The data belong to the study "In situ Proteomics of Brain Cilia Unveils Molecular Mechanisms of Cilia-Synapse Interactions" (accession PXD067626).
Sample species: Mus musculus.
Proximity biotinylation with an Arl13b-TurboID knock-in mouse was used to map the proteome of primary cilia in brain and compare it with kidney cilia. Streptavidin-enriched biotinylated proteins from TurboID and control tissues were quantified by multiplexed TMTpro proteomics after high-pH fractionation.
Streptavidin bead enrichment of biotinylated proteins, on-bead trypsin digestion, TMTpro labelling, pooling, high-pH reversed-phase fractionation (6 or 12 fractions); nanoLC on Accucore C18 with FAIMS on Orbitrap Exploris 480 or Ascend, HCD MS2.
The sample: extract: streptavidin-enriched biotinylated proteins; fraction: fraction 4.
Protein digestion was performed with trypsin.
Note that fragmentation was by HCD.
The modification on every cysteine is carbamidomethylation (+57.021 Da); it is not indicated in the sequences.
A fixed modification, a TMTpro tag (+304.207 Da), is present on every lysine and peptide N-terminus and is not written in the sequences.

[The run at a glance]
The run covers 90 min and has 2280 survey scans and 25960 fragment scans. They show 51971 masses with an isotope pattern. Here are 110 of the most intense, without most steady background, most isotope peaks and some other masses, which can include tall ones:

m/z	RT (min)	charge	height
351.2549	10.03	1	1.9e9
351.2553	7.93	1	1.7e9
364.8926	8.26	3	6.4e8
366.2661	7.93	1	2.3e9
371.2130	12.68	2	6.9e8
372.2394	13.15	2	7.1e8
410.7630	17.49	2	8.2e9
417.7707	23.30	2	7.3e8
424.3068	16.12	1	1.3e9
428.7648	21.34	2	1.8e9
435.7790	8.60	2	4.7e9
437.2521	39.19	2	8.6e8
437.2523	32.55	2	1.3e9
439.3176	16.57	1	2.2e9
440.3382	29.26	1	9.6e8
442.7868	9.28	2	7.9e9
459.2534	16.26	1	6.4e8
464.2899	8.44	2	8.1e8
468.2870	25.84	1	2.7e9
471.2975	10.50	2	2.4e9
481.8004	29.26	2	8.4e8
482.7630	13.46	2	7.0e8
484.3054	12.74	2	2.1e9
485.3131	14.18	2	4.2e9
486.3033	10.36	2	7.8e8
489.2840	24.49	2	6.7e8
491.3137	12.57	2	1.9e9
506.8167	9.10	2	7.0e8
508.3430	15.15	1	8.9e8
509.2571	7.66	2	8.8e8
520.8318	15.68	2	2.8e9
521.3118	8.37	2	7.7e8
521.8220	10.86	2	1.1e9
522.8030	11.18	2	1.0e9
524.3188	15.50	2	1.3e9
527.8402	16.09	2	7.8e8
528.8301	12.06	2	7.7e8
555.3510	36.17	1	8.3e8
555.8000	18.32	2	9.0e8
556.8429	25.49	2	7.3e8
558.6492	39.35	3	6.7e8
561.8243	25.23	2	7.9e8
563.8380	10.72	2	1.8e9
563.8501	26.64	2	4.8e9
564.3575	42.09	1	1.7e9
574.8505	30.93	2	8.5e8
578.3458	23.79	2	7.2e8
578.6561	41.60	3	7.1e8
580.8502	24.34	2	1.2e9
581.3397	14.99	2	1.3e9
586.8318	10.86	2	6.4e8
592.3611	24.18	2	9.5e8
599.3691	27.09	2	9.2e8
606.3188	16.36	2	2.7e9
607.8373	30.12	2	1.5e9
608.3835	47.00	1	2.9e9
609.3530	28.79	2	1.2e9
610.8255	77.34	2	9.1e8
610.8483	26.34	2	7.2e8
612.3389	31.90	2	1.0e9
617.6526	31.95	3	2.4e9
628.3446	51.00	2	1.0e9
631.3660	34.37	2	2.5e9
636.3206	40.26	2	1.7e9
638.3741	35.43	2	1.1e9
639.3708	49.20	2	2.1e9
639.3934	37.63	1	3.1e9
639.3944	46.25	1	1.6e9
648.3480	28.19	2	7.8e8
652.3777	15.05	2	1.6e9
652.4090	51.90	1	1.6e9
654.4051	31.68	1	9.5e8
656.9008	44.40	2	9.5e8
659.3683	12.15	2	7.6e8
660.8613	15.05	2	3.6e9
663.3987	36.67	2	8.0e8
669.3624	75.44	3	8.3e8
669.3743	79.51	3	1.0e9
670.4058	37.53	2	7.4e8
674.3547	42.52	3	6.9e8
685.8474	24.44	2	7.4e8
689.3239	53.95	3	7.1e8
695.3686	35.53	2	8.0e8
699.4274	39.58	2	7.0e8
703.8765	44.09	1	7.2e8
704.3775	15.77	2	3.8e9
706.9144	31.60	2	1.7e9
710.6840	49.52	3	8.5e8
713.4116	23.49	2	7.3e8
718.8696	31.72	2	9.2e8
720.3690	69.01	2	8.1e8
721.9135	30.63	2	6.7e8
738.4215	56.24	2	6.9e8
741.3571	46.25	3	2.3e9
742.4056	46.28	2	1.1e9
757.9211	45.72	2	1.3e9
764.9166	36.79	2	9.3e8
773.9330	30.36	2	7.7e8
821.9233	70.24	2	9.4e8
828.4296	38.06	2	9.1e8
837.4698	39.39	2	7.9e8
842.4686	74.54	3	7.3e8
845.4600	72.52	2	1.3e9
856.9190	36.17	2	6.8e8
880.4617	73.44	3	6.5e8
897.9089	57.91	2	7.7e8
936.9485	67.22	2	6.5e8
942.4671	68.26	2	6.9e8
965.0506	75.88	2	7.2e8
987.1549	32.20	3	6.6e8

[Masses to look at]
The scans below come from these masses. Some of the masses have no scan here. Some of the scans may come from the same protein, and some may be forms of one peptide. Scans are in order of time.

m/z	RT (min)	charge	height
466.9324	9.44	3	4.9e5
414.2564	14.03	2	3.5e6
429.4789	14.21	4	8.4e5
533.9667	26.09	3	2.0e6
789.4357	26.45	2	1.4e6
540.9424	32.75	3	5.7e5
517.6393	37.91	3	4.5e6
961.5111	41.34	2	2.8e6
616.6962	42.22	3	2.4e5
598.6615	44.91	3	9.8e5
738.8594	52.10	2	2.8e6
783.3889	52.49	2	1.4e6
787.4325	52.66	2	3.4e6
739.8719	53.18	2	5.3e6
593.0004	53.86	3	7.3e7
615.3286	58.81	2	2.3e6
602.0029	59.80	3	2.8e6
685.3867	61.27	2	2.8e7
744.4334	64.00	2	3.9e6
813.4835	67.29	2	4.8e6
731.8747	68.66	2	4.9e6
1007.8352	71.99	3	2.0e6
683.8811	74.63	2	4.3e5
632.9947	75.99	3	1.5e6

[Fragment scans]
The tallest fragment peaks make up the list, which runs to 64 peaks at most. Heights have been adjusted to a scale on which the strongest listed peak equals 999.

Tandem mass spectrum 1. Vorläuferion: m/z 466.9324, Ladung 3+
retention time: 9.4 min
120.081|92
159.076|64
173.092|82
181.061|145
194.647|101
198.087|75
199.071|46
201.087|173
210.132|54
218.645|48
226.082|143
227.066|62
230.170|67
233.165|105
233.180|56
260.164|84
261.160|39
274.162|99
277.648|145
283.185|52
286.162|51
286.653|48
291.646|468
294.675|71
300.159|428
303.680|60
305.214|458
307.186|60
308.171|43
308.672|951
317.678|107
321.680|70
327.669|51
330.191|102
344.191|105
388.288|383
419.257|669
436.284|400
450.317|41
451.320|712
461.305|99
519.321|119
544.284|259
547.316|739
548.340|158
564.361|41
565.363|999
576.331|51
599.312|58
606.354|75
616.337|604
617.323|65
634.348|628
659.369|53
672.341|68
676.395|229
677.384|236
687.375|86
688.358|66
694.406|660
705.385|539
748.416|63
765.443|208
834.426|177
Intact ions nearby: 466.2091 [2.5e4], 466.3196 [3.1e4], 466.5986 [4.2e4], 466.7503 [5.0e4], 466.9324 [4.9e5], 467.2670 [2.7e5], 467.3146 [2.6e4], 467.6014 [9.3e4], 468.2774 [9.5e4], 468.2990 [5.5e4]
Ion assignments:
451.32: y1 +K
565.36: y2 +N
283.19: y2^2+
694.41: y3 +E
765.44: y4 +A
419.26: b1 +N
547.32: b2 +Q
634.35: b3 +S
705.39: b4 +A
834.43: b5 +E
548.34: y2-NH3
676.40: y3-H2O
677.38: y3-NH3
748.42: y4-NH3
616.34: b3-H2O
617.32: b3-NH3
687.38: b4-H2O
688.36: b4-NH3
519.32: a2
606.35: a3
159.08: int SA
173.09: int AE-CO
201.09: int AE
305.21: cleaved tag
ID: NQSAENK
ID confidence: high
Protein: Phosphatidylserine lipase ABHD16A (Abhd16a, Q9Z1Q2)

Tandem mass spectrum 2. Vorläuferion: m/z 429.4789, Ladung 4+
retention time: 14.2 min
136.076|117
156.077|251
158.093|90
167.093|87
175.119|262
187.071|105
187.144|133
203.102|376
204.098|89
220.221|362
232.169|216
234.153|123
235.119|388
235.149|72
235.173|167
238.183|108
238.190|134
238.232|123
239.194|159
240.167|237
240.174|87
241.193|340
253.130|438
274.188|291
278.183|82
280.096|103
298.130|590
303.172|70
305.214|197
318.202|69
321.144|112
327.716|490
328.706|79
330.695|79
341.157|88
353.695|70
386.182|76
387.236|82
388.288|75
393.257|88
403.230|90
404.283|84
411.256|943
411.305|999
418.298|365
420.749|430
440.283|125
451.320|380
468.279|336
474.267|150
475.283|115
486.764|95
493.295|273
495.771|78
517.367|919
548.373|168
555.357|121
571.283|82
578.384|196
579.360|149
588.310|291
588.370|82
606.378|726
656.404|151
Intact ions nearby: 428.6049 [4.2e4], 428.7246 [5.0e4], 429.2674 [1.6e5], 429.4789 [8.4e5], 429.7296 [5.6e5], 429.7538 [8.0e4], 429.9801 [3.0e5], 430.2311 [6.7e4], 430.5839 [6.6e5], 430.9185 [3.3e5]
Ion assignments:
175.12: y1 +R
274.19: y2 +V
403.23: y3 +E
474.27: y4 +A
588.31: y5 +N
468.28: b1 +Y
303.17: b2^2+ +H
353.70: b3^2+ +T
495.77: b6^2+ +ING
158.09: y1-NH3
571.28: y5-NH3
486.76: b6-H2O^2+
440.28: a1
136.08: imm Y
305.21: cleaved tag
ID: YHTINGHNAEVR
ID confidence: fairly high
Protein: Heterogeneous nuclear ribonucleoproteins A2/B1 (Hnrnpa2b1, O88569)

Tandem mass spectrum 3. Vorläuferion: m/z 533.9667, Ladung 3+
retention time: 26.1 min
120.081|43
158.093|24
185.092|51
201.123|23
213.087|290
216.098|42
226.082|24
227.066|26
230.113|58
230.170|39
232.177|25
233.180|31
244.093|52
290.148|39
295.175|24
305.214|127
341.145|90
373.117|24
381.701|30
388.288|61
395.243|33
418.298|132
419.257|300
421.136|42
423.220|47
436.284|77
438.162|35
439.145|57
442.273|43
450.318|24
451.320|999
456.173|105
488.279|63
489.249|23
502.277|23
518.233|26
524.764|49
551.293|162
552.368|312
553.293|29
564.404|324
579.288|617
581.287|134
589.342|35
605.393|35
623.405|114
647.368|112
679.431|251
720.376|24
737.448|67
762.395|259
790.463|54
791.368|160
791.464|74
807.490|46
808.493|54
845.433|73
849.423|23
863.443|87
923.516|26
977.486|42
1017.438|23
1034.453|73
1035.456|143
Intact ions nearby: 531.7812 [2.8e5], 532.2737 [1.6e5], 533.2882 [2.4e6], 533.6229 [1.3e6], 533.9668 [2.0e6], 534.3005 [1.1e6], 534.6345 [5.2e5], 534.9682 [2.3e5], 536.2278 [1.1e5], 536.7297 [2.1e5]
Ion assignments:
451.32: y1 +K
552.37: y2 +T
623.41: y3 +A
737.45: y4 +N
418.30: b1 +L
647.37: b3 +DN
762.40: b4 +D
863.44: b5 +T
977.49: b6 +N
605.39: y3-H2O
845.43: b5-H2O
305.21: cleaved tag
ID: LDNDTNATK
ID confidence: high
Protein: Formin-binding protein 1-like (Fnbp1l, Q8K012)

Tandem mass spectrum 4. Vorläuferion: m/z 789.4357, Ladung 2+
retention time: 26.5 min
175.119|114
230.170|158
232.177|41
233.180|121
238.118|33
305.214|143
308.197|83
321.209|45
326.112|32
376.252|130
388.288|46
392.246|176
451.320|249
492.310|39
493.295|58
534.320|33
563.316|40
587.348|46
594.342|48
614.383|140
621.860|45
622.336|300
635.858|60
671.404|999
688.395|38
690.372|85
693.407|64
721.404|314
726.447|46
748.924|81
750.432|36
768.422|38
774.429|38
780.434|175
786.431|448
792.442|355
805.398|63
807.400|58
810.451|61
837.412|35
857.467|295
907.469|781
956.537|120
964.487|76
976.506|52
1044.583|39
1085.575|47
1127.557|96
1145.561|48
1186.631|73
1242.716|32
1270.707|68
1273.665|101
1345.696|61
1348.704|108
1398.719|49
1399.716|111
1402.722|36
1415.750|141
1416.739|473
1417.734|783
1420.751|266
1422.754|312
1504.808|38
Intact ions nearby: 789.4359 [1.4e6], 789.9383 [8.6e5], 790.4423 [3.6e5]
Ion assignments:
451.32: y1 +K
614.38: y2 +Y
671.40: y3 +G
786.43: y4 +N(deam)
857.47: y5 +A
956.54: y6 +V
1085.58: y7 +E
1186.63: y8 +T
392.25: b1 +S
493.30: b2 +T
622.34: b3 +E
721.40: b4 +V
792.44: b5 +A
907.47: b6 +N(deam)
964.49: b7 +G
1127.56: b8 +Y
768.42: y4-H2O
774.43: b5-H2O
594.34: a3
693.41: a4
780.43: parent-H2O^2+
305.21: cleaved tag
ID: STEVAN(deam)GYK
ID confidence: high
Protein: Transforming growth factor-beta receptor-associated protein 1 (Tgfbrap1, Q3UR70)

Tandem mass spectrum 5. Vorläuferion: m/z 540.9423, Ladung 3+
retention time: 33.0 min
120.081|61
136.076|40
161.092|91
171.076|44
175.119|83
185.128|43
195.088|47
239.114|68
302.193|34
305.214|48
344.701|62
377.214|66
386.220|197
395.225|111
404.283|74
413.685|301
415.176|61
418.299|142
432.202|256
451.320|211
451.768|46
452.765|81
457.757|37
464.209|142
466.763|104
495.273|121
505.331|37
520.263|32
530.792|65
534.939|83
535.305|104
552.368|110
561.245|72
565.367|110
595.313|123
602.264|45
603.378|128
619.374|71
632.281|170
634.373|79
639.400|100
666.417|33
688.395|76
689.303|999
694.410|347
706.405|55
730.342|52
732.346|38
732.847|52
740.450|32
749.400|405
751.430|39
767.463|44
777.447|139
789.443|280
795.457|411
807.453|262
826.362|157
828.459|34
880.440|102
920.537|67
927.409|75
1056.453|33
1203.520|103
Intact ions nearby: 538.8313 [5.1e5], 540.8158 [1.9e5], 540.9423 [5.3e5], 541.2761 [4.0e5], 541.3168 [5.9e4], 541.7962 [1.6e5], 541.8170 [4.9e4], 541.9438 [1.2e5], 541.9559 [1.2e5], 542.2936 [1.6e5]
Ion assignments:
175.12: y1 +R
432.20: y3 +PC
561.25: y4 +E
632.28: y5 +A
689.30: y6 +G
826.36: y7 +H
413.69: y7^2+
927.41: y8 +T
464.21: y8^2+
1056.45: y9 +E
1203.52: y10 +F
602.26: y10^2+
418.30: b1 +I
565.37: b2 +F
694.41: b3 +E
795.46: b4 +T
466.76: b5^2+ +H
495.27: b6^2+ +G
530.79: b7^2+ +A
595.31: b8^2+ +E
415.18: y3-NH3
777.45: b4-H2O
457.76: b5-H2O^2+
666.42: a3
767.46: a4
534.94: parent-H2O^3+
195.09: int HG
239.11: int TH
120.08: imm F
305.21: cleaved tag
ID: IFETHGAEPCR
ID confidence: high
Protein: Erythrocyte membrane protein band 4.1 like 1 (Epb41l1, E9PV14)

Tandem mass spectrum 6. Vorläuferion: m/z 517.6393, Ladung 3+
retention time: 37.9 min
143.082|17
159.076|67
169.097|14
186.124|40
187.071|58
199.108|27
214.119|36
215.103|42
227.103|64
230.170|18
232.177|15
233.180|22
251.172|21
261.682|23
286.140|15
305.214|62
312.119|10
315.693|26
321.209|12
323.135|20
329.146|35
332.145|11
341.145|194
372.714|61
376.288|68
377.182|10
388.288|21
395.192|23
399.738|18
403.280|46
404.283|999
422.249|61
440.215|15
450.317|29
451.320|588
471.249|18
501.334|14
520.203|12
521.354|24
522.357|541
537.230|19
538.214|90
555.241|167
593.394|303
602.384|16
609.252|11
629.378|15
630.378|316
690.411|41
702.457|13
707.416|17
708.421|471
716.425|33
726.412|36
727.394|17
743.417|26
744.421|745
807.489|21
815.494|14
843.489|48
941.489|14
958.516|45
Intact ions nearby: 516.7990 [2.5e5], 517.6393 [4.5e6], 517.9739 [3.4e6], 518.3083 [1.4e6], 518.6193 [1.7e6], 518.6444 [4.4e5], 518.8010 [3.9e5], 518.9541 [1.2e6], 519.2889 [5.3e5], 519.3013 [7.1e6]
Ion assignments:
451.32: y1 +K
522.36: y2 +A
261.68: y2^2+
593.39: y3 +A
708.42: y4 +D
807.49: y5 +V
404.28: b1 +V
501.33: b2 +P
630.38: b3 +E
744.42: b4 +N
843.49: b5 +V
958.52: b6 +D
690.41: y4-H2O
726.41: b4-H2O
727.39: b4-NH3
941.49: b6-NH3
376.29: a1
602.38: a3
716.43: a4
815.49: a5
143.08: int AA
159.08: int DA-CO
186.12: int NV-CO
187.07: int DA
199.11: int PE-CO
214.12: int NV
215.10: int VD
227.10: int PE
286.14: int VDA
323.14: int PEN-H2O
329.15: int NVD
341.15: int PEN
440.22: int PENV
555.24: int PENVD
305.21: cleaved tag
ID: VPENVDAAK
ID confidence: high
Protein: Neuroblastoma amplified sequence (Nbas, E9Q411)

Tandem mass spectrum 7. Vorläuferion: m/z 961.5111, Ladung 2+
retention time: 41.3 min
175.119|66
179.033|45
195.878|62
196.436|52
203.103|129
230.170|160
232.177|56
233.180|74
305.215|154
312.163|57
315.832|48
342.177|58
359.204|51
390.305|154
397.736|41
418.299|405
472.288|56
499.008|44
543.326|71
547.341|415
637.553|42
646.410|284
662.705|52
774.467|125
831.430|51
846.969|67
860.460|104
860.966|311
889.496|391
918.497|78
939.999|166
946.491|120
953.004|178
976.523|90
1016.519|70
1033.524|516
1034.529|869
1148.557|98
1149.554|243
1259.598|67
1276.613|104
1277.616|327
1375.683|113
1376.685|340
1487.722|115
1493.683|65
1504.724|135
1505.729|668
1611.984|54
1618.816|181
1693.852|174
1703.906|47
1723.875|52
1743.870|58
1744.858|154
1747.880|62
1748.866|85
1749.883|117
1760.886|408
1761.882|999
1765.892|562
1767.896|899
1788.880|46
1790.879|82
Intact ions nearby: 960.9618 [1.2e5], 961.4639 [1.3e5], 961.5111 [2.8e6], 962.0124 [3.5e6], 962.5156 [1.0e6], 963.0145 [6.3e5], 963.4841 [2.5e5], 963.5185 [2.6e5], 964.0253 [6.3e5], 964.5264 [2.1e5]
Ion assignments:
203.10: y2 +PS
359.20: y3 +R
472.29: y4 +L
543.33: y5 +A
946.49: y10
1033.52: y11 +S
1148.56: y12 +D
1276.61: y13 +Q
1375.68: y14 +V
1504.72: y15 +E
418.30: b1 +I
547.34: b2 +E
646.41: b3 +V
774.47: b4 +Q
889.50: b5 +D
976.52: b6 +S
860.46: b14^2+
342.18: y3-NH3
1259.60: y13-NH3
390.31: a1
953.00: parent-NH3^2+
305.22: cleaved tag
ID: IEVQDSSGGTTALRPS
ID confidence: high
Protein: DNA damage-binding protein 1 (Ddb1, Q3U1J4)

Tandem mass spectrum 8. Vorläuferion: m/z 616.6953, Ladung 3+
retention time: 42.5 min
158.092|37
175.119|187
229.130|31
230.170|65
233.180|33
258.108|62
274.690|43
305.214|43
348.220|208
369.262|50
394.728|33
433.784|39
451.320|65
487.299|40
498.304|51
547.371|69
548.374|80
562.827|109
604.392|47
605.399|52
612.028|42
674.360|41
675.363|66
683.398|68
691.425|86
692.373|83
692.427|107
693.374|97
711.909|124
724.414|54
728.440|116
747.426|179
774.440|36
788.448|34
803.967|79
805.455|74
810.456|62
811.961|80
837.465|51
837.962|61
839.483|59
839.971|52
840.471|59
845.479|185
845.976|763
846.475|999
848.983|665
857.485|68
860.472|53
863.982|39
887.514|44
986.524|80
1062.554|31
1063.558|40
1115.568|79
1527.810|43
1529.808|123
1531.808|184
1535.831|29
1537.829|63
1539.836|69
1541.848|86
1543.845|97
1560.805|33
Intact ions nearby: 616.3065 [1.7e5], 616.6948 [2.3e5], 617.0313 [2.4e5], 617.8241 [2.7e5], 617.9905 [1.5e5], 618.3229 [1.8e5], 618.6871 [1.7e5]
Ion assignments: no assignments
ID: not identified

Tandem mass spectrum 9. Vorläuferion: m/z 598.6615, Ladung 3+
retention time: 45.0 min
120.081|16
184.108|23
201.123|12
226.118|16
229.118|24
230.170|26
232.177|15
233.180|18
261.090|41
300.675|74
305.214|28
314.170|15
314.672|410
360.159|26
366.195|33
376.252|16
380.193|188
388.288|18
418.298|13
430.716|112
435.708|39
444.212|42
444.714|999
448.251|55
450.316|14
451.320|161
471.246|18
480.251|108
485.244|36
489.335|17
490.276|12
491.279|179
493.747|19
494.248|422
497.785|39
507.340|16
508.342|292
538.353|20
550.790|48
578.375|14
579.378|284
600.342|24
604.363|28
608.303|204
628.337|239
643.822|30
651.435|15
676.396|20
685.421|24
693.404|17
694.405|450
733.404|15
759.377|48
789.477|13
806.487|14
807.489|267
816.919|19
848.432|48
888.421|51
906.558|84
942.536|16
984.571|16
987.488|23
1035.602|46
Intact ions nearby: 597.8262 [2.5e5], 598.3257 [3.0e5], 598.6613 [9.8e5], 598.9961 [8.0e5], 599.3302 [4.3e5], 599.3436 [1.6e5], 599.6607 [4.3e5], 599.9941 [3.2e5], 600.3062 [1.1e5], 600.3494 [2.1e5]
Ion assignments:
451.32: y1 +K
508.34: y2 +G
579.38: y3 +A
694.41: y4 +D
807.49: y5 +L
906.56: y6 +V
1035.60: y7 +E
376.25: b1 +A
491.28: b2 +N(deam)
628.34: b3 +H
314.67: b3^2+
759.38: b4 +M
380.19: b4^2+
888.42: b5 +E
444.71: b5^2+
987.49: b6 +V
494.25: b6^2+
550.79: b7^2+ +L
608.30: b8^2+ +D
643.82: b9^2+ +A
676.40: y4-H2O
789.48: y5-H2O
435.71: b5-H2O^2+
485.24: b6-H2O^2+
600.34: a3
201.12: int EV-CO
229.12: int EV
261.09: int ME
360.16: int MEV
305.21: cleaved tag
ID: AN(deam)HMEVLDAGK
ID confidence: high
Protein: Purine nucleoside phosphorylase (Pnp, P23492)

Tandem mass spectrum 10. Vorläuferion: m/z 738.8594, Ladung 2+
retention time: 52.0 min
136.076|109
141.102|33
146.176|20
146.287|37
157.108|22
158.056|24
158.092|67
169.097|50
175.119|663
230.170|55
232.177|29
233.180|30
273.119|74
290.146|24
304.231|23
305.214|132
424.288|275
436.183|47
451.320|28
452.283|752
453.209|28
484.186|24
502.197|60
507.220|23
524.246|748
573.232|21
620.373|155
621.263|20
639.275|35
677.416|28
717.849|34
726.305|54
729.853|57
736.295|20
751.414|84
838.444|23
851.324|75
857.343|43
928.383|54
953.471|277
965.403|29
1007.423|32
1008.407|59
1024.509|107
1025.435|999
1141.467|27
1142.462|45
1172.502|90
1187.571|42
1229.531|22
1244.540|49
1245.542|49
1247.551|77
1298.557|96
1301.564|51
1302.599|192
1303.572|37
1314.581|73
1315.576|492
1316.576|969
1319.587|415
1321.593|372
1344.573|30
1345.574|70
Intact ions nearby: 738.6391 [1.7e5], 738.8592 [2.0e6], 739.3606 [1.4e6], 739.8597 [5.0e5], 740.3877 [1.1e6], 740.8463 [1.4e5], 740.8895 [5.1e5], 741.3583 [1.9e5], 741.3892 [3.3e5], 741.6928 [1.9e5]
Ion assignments:
175.12: y1 +R
290.15: y2 +D
453.21: y3 +Y
524.25: y4 +A
639.28: y5 +D
726.31: y6 +S
857.34: y7 +M
928.38: y8 +A
1025.44: y9 +P
452.28: b1 +F
620.37: b3 +PA
751.41: b4 +M
838.44: b5 +S
953.47: b6 +D
1024.51: b7 +A
1187.57: b8 +Y
1302.60: b9 +D
157.11: y1-H2O
158.09: y1-NH3
273.12: y2-NH3
436.18: y3-NH3
507.22: y4-NH3
621.26: y5-H2O
1007.42: y9-H2O
1008.41: y9-NH3
424.29: a1
729.85: parent-H2O^2+
141.10: int PA-CO
169.10: int PA
502.20: int PAMSD
573.23: int PAMSDA
136.08: imm Y
305.21: cleaved tag
ID: FPAMSDAYDR
ID confidence: high
Protein: Purine nucleoside phosphorylase (Pnp, P23492)

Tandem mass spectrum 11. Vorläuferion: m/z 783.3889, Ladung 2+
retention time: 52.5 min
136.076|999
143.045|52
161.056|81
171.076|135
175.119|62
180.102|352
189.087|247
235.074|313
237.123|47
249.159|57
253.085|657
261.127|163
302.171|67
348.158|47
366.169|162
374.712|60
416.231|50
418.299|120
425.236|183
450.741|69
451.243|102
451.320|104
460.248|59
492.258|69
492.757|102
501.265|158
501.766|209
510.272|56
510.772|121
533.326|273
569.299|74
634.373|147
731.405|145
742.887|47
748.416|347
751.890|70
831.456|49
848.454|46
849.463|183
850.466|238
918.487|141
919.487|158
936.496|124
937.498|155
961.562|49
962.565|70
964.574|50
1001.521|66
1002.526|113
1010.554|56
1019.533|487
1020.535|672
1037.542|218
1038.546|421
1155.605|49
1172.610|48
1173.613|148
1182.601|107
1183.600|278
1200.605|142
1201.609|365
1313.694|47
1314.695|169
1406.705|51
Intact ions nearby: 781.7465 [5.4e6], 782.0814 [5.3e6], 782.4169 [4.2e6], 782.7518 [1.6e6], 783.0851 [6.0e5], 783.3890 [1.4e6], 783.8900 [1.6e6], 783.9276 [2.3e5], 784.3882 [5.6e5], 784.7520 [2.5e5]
Ion assignments:
253.09: y2 +M(ox)S
366.17: y3 +L
418.30: b1 +L
533.33: b2 +D
634.37: b3 +T
748.42: b4 +N
849.46: b5 +T
936.50: b6 +S
1037.54: b7 +T
1200.61: b8 +Y
1313.69: b9 +L
189.09: y2-CH4SO
235.07: y2-H2O
302.17: y3-CH4SO
348.16: y3-H2O
831.46: b5-H2O
918.49: b6-H2O
1019.53: b7-H2O
1182.60: b8-H2O
1172.61: a8
261.13: int LM(ox)
136.08: imm Y
919.49: b6-H2O isotope
ID: LDTNTSTYLM(ox)S
ID confidence: high
Protein: Dihydropyrimidinase-related protein 5 (Dpysl5, Q9EQF6)

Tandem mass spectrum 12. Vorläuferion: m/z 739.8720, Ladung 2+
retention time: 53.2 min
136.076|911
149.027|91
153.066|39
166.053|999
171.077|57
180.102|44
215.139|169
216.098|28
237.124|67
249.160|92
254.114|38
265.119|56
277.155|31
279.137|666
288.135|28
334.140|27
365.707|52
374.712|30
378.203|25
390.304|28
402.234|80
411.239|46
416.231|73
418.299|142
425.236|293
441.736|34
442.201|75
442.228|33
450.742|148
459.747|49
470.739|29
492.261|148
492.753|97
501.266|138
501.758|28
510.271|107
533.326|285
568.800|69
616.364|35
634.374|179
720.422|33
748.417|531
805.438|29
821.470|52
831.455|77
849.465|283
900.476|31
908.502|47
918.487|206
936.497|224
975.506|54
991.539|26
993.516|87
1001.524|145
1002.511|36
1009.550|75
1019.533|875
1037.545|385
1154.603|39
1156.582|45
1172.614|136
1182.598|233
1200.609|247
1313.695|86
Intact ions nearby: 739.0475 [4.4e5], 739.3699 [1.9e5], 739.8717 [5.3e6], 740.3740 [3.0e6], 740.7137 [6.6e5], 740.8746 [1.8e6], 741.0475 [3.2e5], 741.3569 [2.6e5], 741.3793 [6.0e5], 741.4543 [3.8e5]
Against scan 11, this peptide measures about 87.03 Da lighter. Shared peaks include that scan's b2, b3, b4, b5, b6, b7, b8 and b9. Shifted by that mass: scan 11's y2 to 166.05 (y1 here), y3 to 279.14 (y2 here).
Ion assignments:
166.05: y1 +M(ox)
279.14: y2 +L
442.20: y3 +Y
418.30: b1 +L
533.33: b2 +D
634.37: b3 +T
748.42: b4 +N
849.47: b5 +T
936.50: b6 +S
1037.55: b7 +T
1200.61: b8 +Y
1313.70: b9 +L
215.14: y2-CH4SO
378.20: y3-CH4SO
616.36: b3-H2O
831.46: b5-H2O
918.49: b6-H2O
1019.53: b7-H2O
1182.60: b8-H2O
390.30: a1
720.42: a4
821.47: a5
908.50: a6
1009.55: a7
1172.61: a8
216.10: int TN
237.12: int TY-CO
249.16: int YL-CO
265.12: int TY
277.16: int YL
136.08: imm Y
ID: LDTNTSTYLM(ox)
ID confidence: high
Protein: Dihydropyrimidinase-related protein 5 (Dpysl5, Q9EQF6)

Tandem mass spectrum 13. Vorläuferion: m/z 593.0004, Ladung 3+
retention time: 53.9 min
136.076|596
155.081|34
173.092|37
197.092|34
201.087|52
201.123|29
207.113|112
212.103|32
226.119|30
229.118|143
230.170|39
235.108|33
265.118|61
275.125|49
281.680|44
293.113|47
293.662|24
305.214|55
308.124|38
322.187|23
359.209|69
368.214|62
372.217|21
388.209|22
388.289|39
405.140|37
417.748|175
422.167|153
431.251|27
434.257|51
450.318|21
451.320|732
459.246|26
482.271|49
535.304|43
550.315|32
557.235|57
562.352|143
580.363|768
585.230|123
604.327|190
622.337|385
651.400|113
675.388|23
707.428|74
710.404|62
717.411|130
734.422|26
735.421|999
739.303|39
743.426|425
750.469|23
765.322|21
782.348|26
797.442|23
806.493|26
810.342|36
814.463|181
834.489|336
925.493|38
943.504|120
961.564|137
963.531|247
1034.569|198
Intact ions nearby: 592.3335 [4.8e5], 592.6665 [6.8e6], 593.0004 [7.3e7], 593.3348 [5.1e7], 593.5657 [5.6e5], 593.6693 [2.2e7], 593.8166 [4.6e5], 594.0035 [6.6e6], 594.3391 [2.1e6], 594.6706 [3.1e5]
Ion assignments:
451.32: y1 +K
580.36: y2 +E
743.43: y3 +Y
372.22: y3^2+
814.46: y4 +A
943.50: y5 +E
434.26: b1 +E
535.30: b2 +T
622.34: b3 +S
735.42: b4 +L
834.49: b5 +V
963.53: b6 +E
1034.57: b7 +A
562.35: y2-H2O
281.68: y2-H2O^2+
797.44: y4-NH3
925.49: y5-H2O
604.33: b3-H2O
717.41: b4-H2O
707.43: a4
806.49: a5
173.09: int EA-CO
201.09: int EA
201.12: int SL
207.11: int AY-CO
229.12: int VE
235.11: int AY
265.12: int YE-CO
293.11: int YE
136.08: imm Y
305.21: cleaved tag
ID: ETSLVEAYEK
ID confidence: high
Protein: Dihydropyrimidinase-related protein 5 (Dpysl5, Q9EQF6)

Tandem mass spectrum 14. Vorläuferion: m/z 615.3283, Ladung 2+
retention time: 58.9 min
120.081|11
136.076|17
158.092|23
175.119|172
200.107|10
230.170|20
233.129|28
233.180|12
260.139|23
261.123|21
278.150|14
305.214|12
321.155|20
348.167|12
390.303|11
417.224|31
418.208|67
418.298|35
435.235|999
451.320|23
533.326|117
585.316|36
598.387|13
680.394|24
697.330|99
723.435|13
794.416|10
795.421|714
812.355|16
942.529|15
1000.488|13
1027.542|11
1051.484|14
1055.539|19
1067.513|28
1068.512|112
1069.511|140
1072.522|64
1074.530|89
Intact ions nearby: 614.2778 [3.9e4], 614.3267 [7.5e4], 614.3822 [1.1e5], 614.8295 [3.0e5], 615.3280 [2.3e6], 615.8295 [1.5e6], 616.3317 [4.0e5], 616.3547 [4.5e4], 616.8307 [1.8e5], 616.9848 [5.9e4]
Ion assignments:
175.12: y1 +R
435.24: y3 +PY
697.33: y5 +FD
812.36: y6 +D
418.30: b1 +L
533.33: b2 +D
680.39: b3 +F
795.42: b4 +D
1055.54: b6 +PY
158.09: y1-NH3
321.16: y2-NH3
417.22: y3-H2O
418.21: y3-NH3
390.30: a1
1027.54: a6
233.13: int PY-CO
261.12: int PY
120.08: imm F
136.08: imm Y
305.21: cleaved tag
ID: LDFDPYR
ID confidence: high
Protein: DnaJ homolog subfamily C member 16 (Dnajc16, Q80TN4)

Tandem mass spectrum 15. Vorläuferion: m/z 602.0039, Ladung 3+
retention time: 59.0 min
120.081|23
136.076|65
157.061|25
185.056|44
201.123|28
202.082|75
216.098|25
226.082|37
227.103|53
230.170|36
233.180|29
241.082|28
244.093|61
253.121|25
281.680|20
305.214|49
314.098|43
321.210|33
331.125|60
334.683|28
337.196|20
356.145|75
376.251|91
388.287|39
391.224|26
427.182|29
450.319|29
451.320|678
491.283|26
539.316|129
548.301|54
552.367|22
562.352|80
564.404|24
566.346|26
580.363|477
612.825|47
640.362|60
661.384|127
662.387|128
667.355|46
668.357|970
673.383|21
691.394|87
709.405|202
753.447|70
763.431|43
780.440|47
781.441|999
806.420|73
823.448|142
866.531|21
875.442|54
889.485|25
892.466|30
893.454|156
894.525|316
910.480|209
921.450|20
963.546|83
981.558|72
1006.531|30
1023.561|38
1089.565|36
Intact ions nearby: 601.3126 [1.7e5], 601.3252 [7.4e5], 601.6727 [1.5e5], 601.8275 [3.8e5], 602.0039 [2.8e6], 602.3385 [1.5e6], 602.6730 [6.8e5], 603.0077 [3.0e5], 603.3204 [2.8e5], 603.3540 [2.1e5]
Ion assignments:
451.32: y1 +K
580.36: y2 +E
709.41: y3 +E
823.45: y4 +N
910.48: y5 +S
1023.56: y6 +L
376.25: b1 +A
539.32: b2 +Y
668.36: b3 +E
781.44: b4 +I
894.53: b5 +L
981.56: b6 +S
562.35: y2-H2O
281.68: y2-H2O^2+
691.39: y3-H2O
806.42: y4-NH3
892.47: y5-H2O
893.45: y5-NH3
1006.53: y6-NH3
763.43: b4-H2O
963.55: b6-H2O
640.36: a3
753.45: a4
866.53: a5
201.12: int LS
202.08: int SN
216.10: int NE-CO
226.08: int NE-H2O
244.09: int NE
331.13: int SNE
136.08: imm Y
305.21: cleaved tag
ID: AYEILSNEEK
ID confidence: high
Protein: DnaJ homolog subfamily C member 16 (Dnajc16, Q80TN4)

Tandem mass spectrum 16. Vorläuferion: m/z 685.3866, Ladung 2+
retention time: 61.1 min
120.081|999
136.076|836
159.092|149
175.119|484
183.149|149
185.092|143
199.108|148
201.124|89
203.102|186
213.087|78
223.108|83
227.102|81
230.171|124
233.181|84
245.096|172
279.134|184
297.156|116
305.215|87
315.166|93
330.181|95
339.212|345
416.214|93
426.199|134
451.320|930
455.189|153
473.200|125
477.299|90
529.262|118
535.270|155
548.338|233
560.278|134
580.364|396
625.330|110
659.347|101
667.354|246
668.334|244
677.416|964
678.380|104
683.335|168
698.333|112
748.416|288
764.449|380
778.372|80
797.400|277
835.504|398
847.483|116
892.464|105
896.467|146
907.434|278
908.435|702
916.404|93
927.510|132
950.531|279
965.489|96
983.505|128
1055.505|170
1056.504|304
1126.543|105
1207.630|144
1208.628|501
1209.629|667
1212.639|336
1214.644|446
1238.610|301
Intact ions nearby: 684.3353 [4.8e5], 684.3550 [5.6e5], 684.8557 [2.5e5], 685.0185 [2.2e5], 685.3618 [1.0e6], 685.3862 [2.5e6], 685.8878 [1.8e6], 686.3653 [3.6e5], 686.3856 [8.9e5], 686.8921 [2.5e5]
Ion assignments:
175.12: y1 +R
835.50: y7
950.53: y8 +D
535.27: b2 +DD
698.33: b3 +Y
797.40: b4 +V
896.47: b5 +V
983.51: b6 +S
965.49: b6-H2O
136.08: imm Y
305.22: cleaved tag
ID: DDYVVSLVR
ID confidence: high
Protein: Large ribosomal subunit protein mL39 (Mrpl39, Q9JKF7)

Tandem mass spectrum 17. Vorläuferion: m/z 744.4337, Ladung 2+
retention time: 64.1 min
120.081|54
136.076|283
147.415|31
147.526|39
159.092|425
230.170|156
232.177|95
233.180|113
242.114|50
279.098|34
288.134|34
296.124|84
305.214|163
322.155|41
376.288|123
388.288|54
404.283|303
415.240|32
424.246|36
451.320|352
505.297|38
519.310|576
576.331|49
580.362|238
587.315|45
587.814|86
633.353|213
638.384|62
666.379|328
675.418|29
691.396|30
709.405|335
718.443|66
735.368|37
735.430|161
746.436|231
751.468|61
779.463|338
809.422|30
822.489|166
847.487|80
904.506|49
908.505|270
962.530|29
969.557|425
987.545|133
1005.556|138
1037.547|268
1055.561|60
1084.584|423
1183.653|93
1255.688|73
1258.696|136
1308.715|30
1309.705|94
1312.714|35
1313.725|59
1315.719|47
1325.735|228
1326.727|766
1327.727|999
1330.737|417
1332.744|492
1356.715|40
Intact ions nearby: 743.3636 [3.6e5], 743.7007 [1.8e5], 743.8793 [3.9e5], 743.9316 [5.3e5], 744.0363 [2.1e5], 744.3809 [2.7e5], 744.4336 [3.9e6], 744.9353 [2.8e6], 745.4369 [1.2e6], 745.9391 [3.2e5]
Ion assignments:
451.32: y1 +K
580.36: y2 +E
709.41: y3 +E
822.49: y4 +I
969.56: y5 +F
1084.58: y6 +D
404.28: b1 +V
519.31: b2 +D
666.38: b3 +F
779.46: b4 +I
908.51: b5 +E
1037.55: b6 +E
691.40: y3-H2O
376.29: a1
638.38: a3
751.47: a4
735.43: parent-H2O^2+
120.08: imm F
305.21: cleaved tag
ID: VDFIEEK
ID confidence: high
Protein: Large ribosomal subunit protein mL39 (Mrpl39, Q9JKF7)

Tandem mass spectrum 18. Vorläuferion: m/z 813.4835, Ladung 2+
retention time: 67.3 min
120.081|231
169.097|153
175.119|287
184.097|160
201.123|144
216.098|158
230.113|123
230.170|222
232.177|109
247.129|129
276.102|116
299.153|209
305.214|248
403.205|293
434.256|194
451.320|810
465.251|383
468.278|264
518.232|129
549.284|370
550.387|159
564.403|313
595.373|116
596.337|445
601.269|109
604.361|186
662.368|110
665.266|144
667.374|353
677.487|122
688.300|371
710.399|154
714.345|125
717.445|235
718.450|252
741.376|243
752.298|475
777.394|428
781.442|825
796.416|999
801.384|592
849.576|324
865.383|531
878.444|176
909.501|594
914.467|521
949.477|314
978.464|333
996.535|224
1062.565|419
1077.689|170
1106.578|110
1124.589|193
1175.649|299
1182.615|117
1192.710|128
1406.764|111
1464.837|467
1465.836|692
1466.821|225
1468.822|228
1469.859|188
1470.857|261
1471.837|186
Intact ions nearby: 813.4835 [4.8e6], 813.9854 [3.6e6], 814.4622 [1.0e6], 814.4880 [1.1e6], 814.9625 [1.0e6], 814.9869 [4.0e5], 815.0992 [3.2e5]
Ion assignments:
451.32: y1 +K
564.40: y2 +L
677.49: y3 +L
849.58: y5 +TA
1077.69: y7 +ID
1192.71: y8 +D
434.26: b1 +E
549.28: b2 +D
662.37: b3 +I
777.39: b4 +D
878.44: b5 +T
949.48: b6 +A
1062.57: b7 +L
1175.65: b8 +L
305.21: cleaved tag
ID: EDIDTALLK
ID confidence: high
Protein: Transforming growth factor-beta receptor-associated protein 1 (Tgfbrap1, Q3UR70)

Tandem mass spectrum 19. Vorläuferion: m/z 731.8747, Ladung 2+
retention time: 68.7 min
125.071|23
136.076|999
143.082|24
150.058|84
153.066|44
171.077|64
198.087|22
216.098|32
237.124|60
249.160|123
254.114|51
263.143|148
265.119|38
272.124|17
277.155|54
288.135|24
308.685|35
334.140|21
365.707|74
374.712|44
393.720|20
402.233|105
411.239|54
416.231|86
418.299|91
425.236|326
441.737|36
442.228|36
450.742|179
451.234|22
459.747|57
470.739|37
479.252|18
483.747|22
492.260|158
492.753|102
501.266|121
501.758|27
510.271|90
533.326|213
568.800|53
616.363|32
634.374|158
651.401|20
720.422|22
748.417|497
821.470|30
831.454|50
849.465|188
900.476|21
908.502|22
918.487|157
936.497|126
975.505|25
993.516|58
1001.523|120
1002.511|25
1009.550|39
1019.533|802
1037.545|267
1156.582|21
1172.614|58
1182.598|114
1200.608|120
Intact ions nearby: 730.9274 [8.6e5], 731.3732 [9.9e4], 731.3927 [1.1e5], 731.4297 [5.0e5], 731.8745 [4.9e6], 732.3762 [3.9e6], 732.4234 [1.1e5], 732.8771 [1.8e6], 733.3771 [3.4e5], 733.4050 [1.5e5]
Against scan 12, the neutral mass is about 15.99 Da lighter. Recurring here: that scan's b1, b2, b3, b4, b5, b6, b7 and b8. Moved by the same mass: scan 12's y1 to 150.06, y2 to 263.14.
Ion assignments:
150.06: y1 +M
263.14: y2 +L
418.30: b1 +L
533.33: b2 +D
634.37: b3 +T
748.42: b4 +N
849.47: b5 +T
936.50: b6 +S
1037.55: b7 +T
1200.61: b8 +Y
616.36: b3-H2O
831.45: b5-H2O
918.49: b6-H2O
1019.53: b7-H2O
1182.60: b8-H2O
720.42: a4
821.47: a5
908.50: a6
1009.55: a7
1172.61: a8
198.09: int TN-H2O
216.10: int TN
237.12: int TY-CO
249.16: int YL-CO
265.12: int TY
277.16: int YL
136.08: imm Y
ID: LDTNTSTYLM
ID confidence: high
Protein: Dihydropyrimidinase-related protein 5 (Dpysl5, Q9EQF6)

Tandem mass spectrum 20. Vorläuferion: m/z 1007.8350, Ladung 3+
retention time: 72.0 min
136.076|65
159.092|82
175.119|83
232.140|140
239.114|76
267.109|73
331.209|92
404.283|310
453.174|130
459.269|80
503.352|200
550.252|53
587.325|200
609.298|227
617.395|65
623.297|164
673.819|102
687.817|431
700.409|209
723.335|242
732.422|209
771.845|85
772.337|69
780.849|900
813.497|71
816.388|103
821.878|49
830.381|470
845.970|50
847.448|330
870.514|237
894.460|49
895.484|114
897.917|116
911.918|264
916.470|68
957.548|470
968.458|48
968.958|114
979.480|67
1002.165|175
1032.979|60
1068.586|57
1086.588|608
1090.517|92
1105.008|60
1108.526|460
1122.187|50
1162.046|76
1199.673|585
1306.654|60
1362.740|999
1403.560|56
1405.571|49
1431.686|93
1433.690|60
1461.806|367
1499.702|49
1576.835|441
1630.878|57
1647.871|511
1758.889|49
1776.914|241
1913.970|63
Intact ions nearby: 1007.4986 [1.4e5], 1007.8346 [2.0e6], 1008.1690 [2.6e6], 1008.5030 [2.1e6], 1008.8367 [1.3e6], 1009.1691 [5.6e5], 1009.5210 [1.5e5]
Ion assignments:
175.12: y1 +R
232.14: y2 +G
331.21: y3 +V
459.27: y4 +Q
587.33: y5 +Q
700.41: y6 +I
813.50: y7 +I
870.51: y8 +G
957.55: y9 +S
1086.59: y10 +E
1199.67: y11 +I
1362.74: y12 +Y
1461.81: y13 +V
1576.84: y14 +D
1647.87: y15 +A
1776.91: y16 +E
1913.97: y17 +H
404.28: b1 +V
503.35: b2 +V
617.40: b3 +N
732.42: b4 +D
847.45: b5 +D
1108.53: b7 +CT
623.30: b8^2+ +H
687.82: b9^2+ +E
723.34: b10^2+ +A
780.85: b11^2+ +D
830.38: b12^2+ +V
911.92: b13^2+ +Y
968.46: b14^2+ +I
1032.98: b15^2+ +E
1105.01: b17^2+ +SG
1068.59: y10-H2O
1758.89: y16-H2O
1090.52: b7-H2O
771.85: b11-H2O^2+
772.34: b11-NH3^2+
821.88: b12-NH3^2+
1002.17: parent-NH3^3+
239.11: int TH
267.11: int HE
453.17: int HEAD
136.08: imm Y
ID: VVNDDCTHEADVYIESGIIQQVGR
ID confidence: high
Protein: Dihydropyrimidinase-related protein 5 (Dpysl5, Q9EQF6)

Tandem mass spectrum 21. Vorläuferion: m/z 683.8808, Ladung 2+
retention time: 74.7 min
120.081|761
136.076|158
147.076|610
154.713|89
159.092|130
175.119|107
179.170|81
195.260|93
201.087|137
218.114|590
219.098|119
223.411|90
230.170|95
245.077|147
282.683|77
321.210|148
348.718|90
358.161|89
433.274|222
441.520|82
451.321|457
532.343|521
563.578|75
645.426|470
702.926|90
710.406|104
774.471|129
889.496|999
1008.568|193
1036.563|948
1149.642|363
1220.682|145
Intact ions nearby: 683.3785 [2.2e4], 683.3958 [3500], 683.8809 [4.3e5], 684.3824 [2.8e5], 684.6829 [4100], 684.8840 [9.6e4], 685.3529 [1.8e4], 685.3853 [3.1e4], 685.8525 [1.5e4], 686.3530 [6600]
Ion assignments:
147.08: y1 +Q
218.11: y2 +A
433.27: b1 +Q
532.34: b2 +V
645.43: b3 +I
774.47: b4 +E
889.50: b5 +D
1036.56: b6 +F
1149.64: b7 +I
1220.68: b8 +A
201.09: y2-NH3
1008.57: a6
245.08: int ED
358.16: int IED
120.08: imm F
ID: QVIEDFIAQ
ID confidence: high
Protein: DnaJ homolog subfamily C member 16 (Dnajc16, Q80TN4)

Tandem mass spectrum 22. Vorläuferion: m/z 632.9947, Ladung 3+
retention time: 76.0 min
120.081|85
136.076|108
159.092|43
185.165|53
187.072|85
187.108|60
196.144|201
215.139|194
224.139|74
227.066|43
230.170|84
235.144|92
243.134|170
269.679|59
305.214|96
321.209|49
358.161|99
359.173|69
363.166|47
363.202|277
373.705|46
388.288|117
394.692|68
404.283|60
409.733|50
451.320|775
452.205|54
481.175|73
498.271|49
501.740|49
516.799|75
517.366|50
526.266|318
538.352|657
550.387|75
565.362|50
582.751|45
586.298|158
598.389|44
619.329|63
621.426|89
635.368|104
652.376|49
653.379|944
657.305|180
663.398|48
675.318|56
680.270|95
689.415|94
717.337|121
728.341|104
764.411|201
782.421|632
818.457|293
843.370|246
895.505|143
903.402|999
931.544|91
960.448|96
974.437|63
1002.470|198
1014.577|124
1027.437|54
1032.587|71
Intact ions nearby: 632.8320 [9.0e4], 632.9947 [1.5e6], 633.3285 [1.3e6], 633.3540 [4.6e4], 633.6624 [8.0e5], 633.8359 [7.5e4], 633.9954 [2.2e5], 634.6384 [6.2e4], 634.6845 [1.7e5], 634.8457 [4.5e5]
Ion assignments: no assignments
ID: not identified

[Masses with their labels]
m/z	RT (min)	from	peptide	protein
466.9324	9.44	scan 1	NQSAENK	Abhd16a
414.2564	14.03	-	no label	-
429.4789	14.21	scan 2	YHTINGHNAEVR	Hnrnpa2b1
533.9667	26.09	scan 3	LDNDTNATK	Fnbp1l
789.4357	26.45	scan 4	STEVAN(deam)GYK	Tgfbrap1
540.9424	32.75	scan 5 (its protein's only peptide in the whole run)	IFETHGAEPCR	Epb41l1 (rests on one peptide)
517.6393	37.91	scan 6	VPENVDAAK	Nbas
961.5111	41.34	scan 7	IEVQDSSGGTTALRPS	Ddb1
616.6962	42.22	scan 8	no label	-
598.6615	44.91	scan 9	AN(deam)HMEVLDAGK	Pnp
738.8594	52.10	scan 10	FPAMSDAYDR	Pnp
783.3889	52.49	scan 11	LDTNTSTYLM(ox)S	Dpysl5
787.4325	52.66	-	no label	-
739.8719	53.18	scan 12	LDTNTSTYLM(ox)	Dpysl5
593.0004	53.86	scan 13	ETSLVEAYEK	Dpysl5
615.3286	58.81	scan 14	LDFDPYR	Dnajc16
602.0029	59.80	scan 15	AYEILSNEEK	Dnajc16
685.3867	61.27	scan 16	DDYVVSLVR	Mrpl39
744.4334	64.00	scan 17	VDFIEEK	Mrpl39
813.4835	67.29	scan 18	EDIDTALLK	Tgfbrap1
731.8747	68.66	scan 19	LDTNTSTYLM	Dpysl5
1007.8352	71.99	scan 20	VVNDDCTHEADVYIESGIIQQVGR	Dpysl5
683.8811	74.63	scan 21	QVIEDFIAQ	Dnajc16
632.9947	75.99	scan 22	no label	-

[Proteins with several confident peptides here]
- Scans 4 and 18: 2 peptides of Transforming growth factor-beta receptor-associated protein 1 (Tgfbrap1, Q3UR70). These scans cover residues 437-454 of its 860 residues.
- Scans 9 and 10: 2 peptides of Purine nucleoside phosphorylase (Pnp, P23492). These scans cover residues 159-168 and 255-265 of its 289 residues.
- Scans 11, 12, 13, 19 and 20: 4 peptides of Dihydropyrimidinase-related protein 5 (Dpysl5, Q9EQF6). These scans cover residues 17-40, 106-115 and 302-312 of its 564 residues.
- Scans 14, 15 and 21: 3 peptides of DnaJ homolog subfamily C member 16 (Dnajc16, Q80TN4). These scans cover residues 26-32, 76-85 and 346-354 of its 772 residues.
- Scans 16 and 17: 2 peptides of Large ribosomal subunit protein mL39 (Mrpl39, Q9JKF7). These scans cover residues 157-165 and 234-240 of its 336 residues.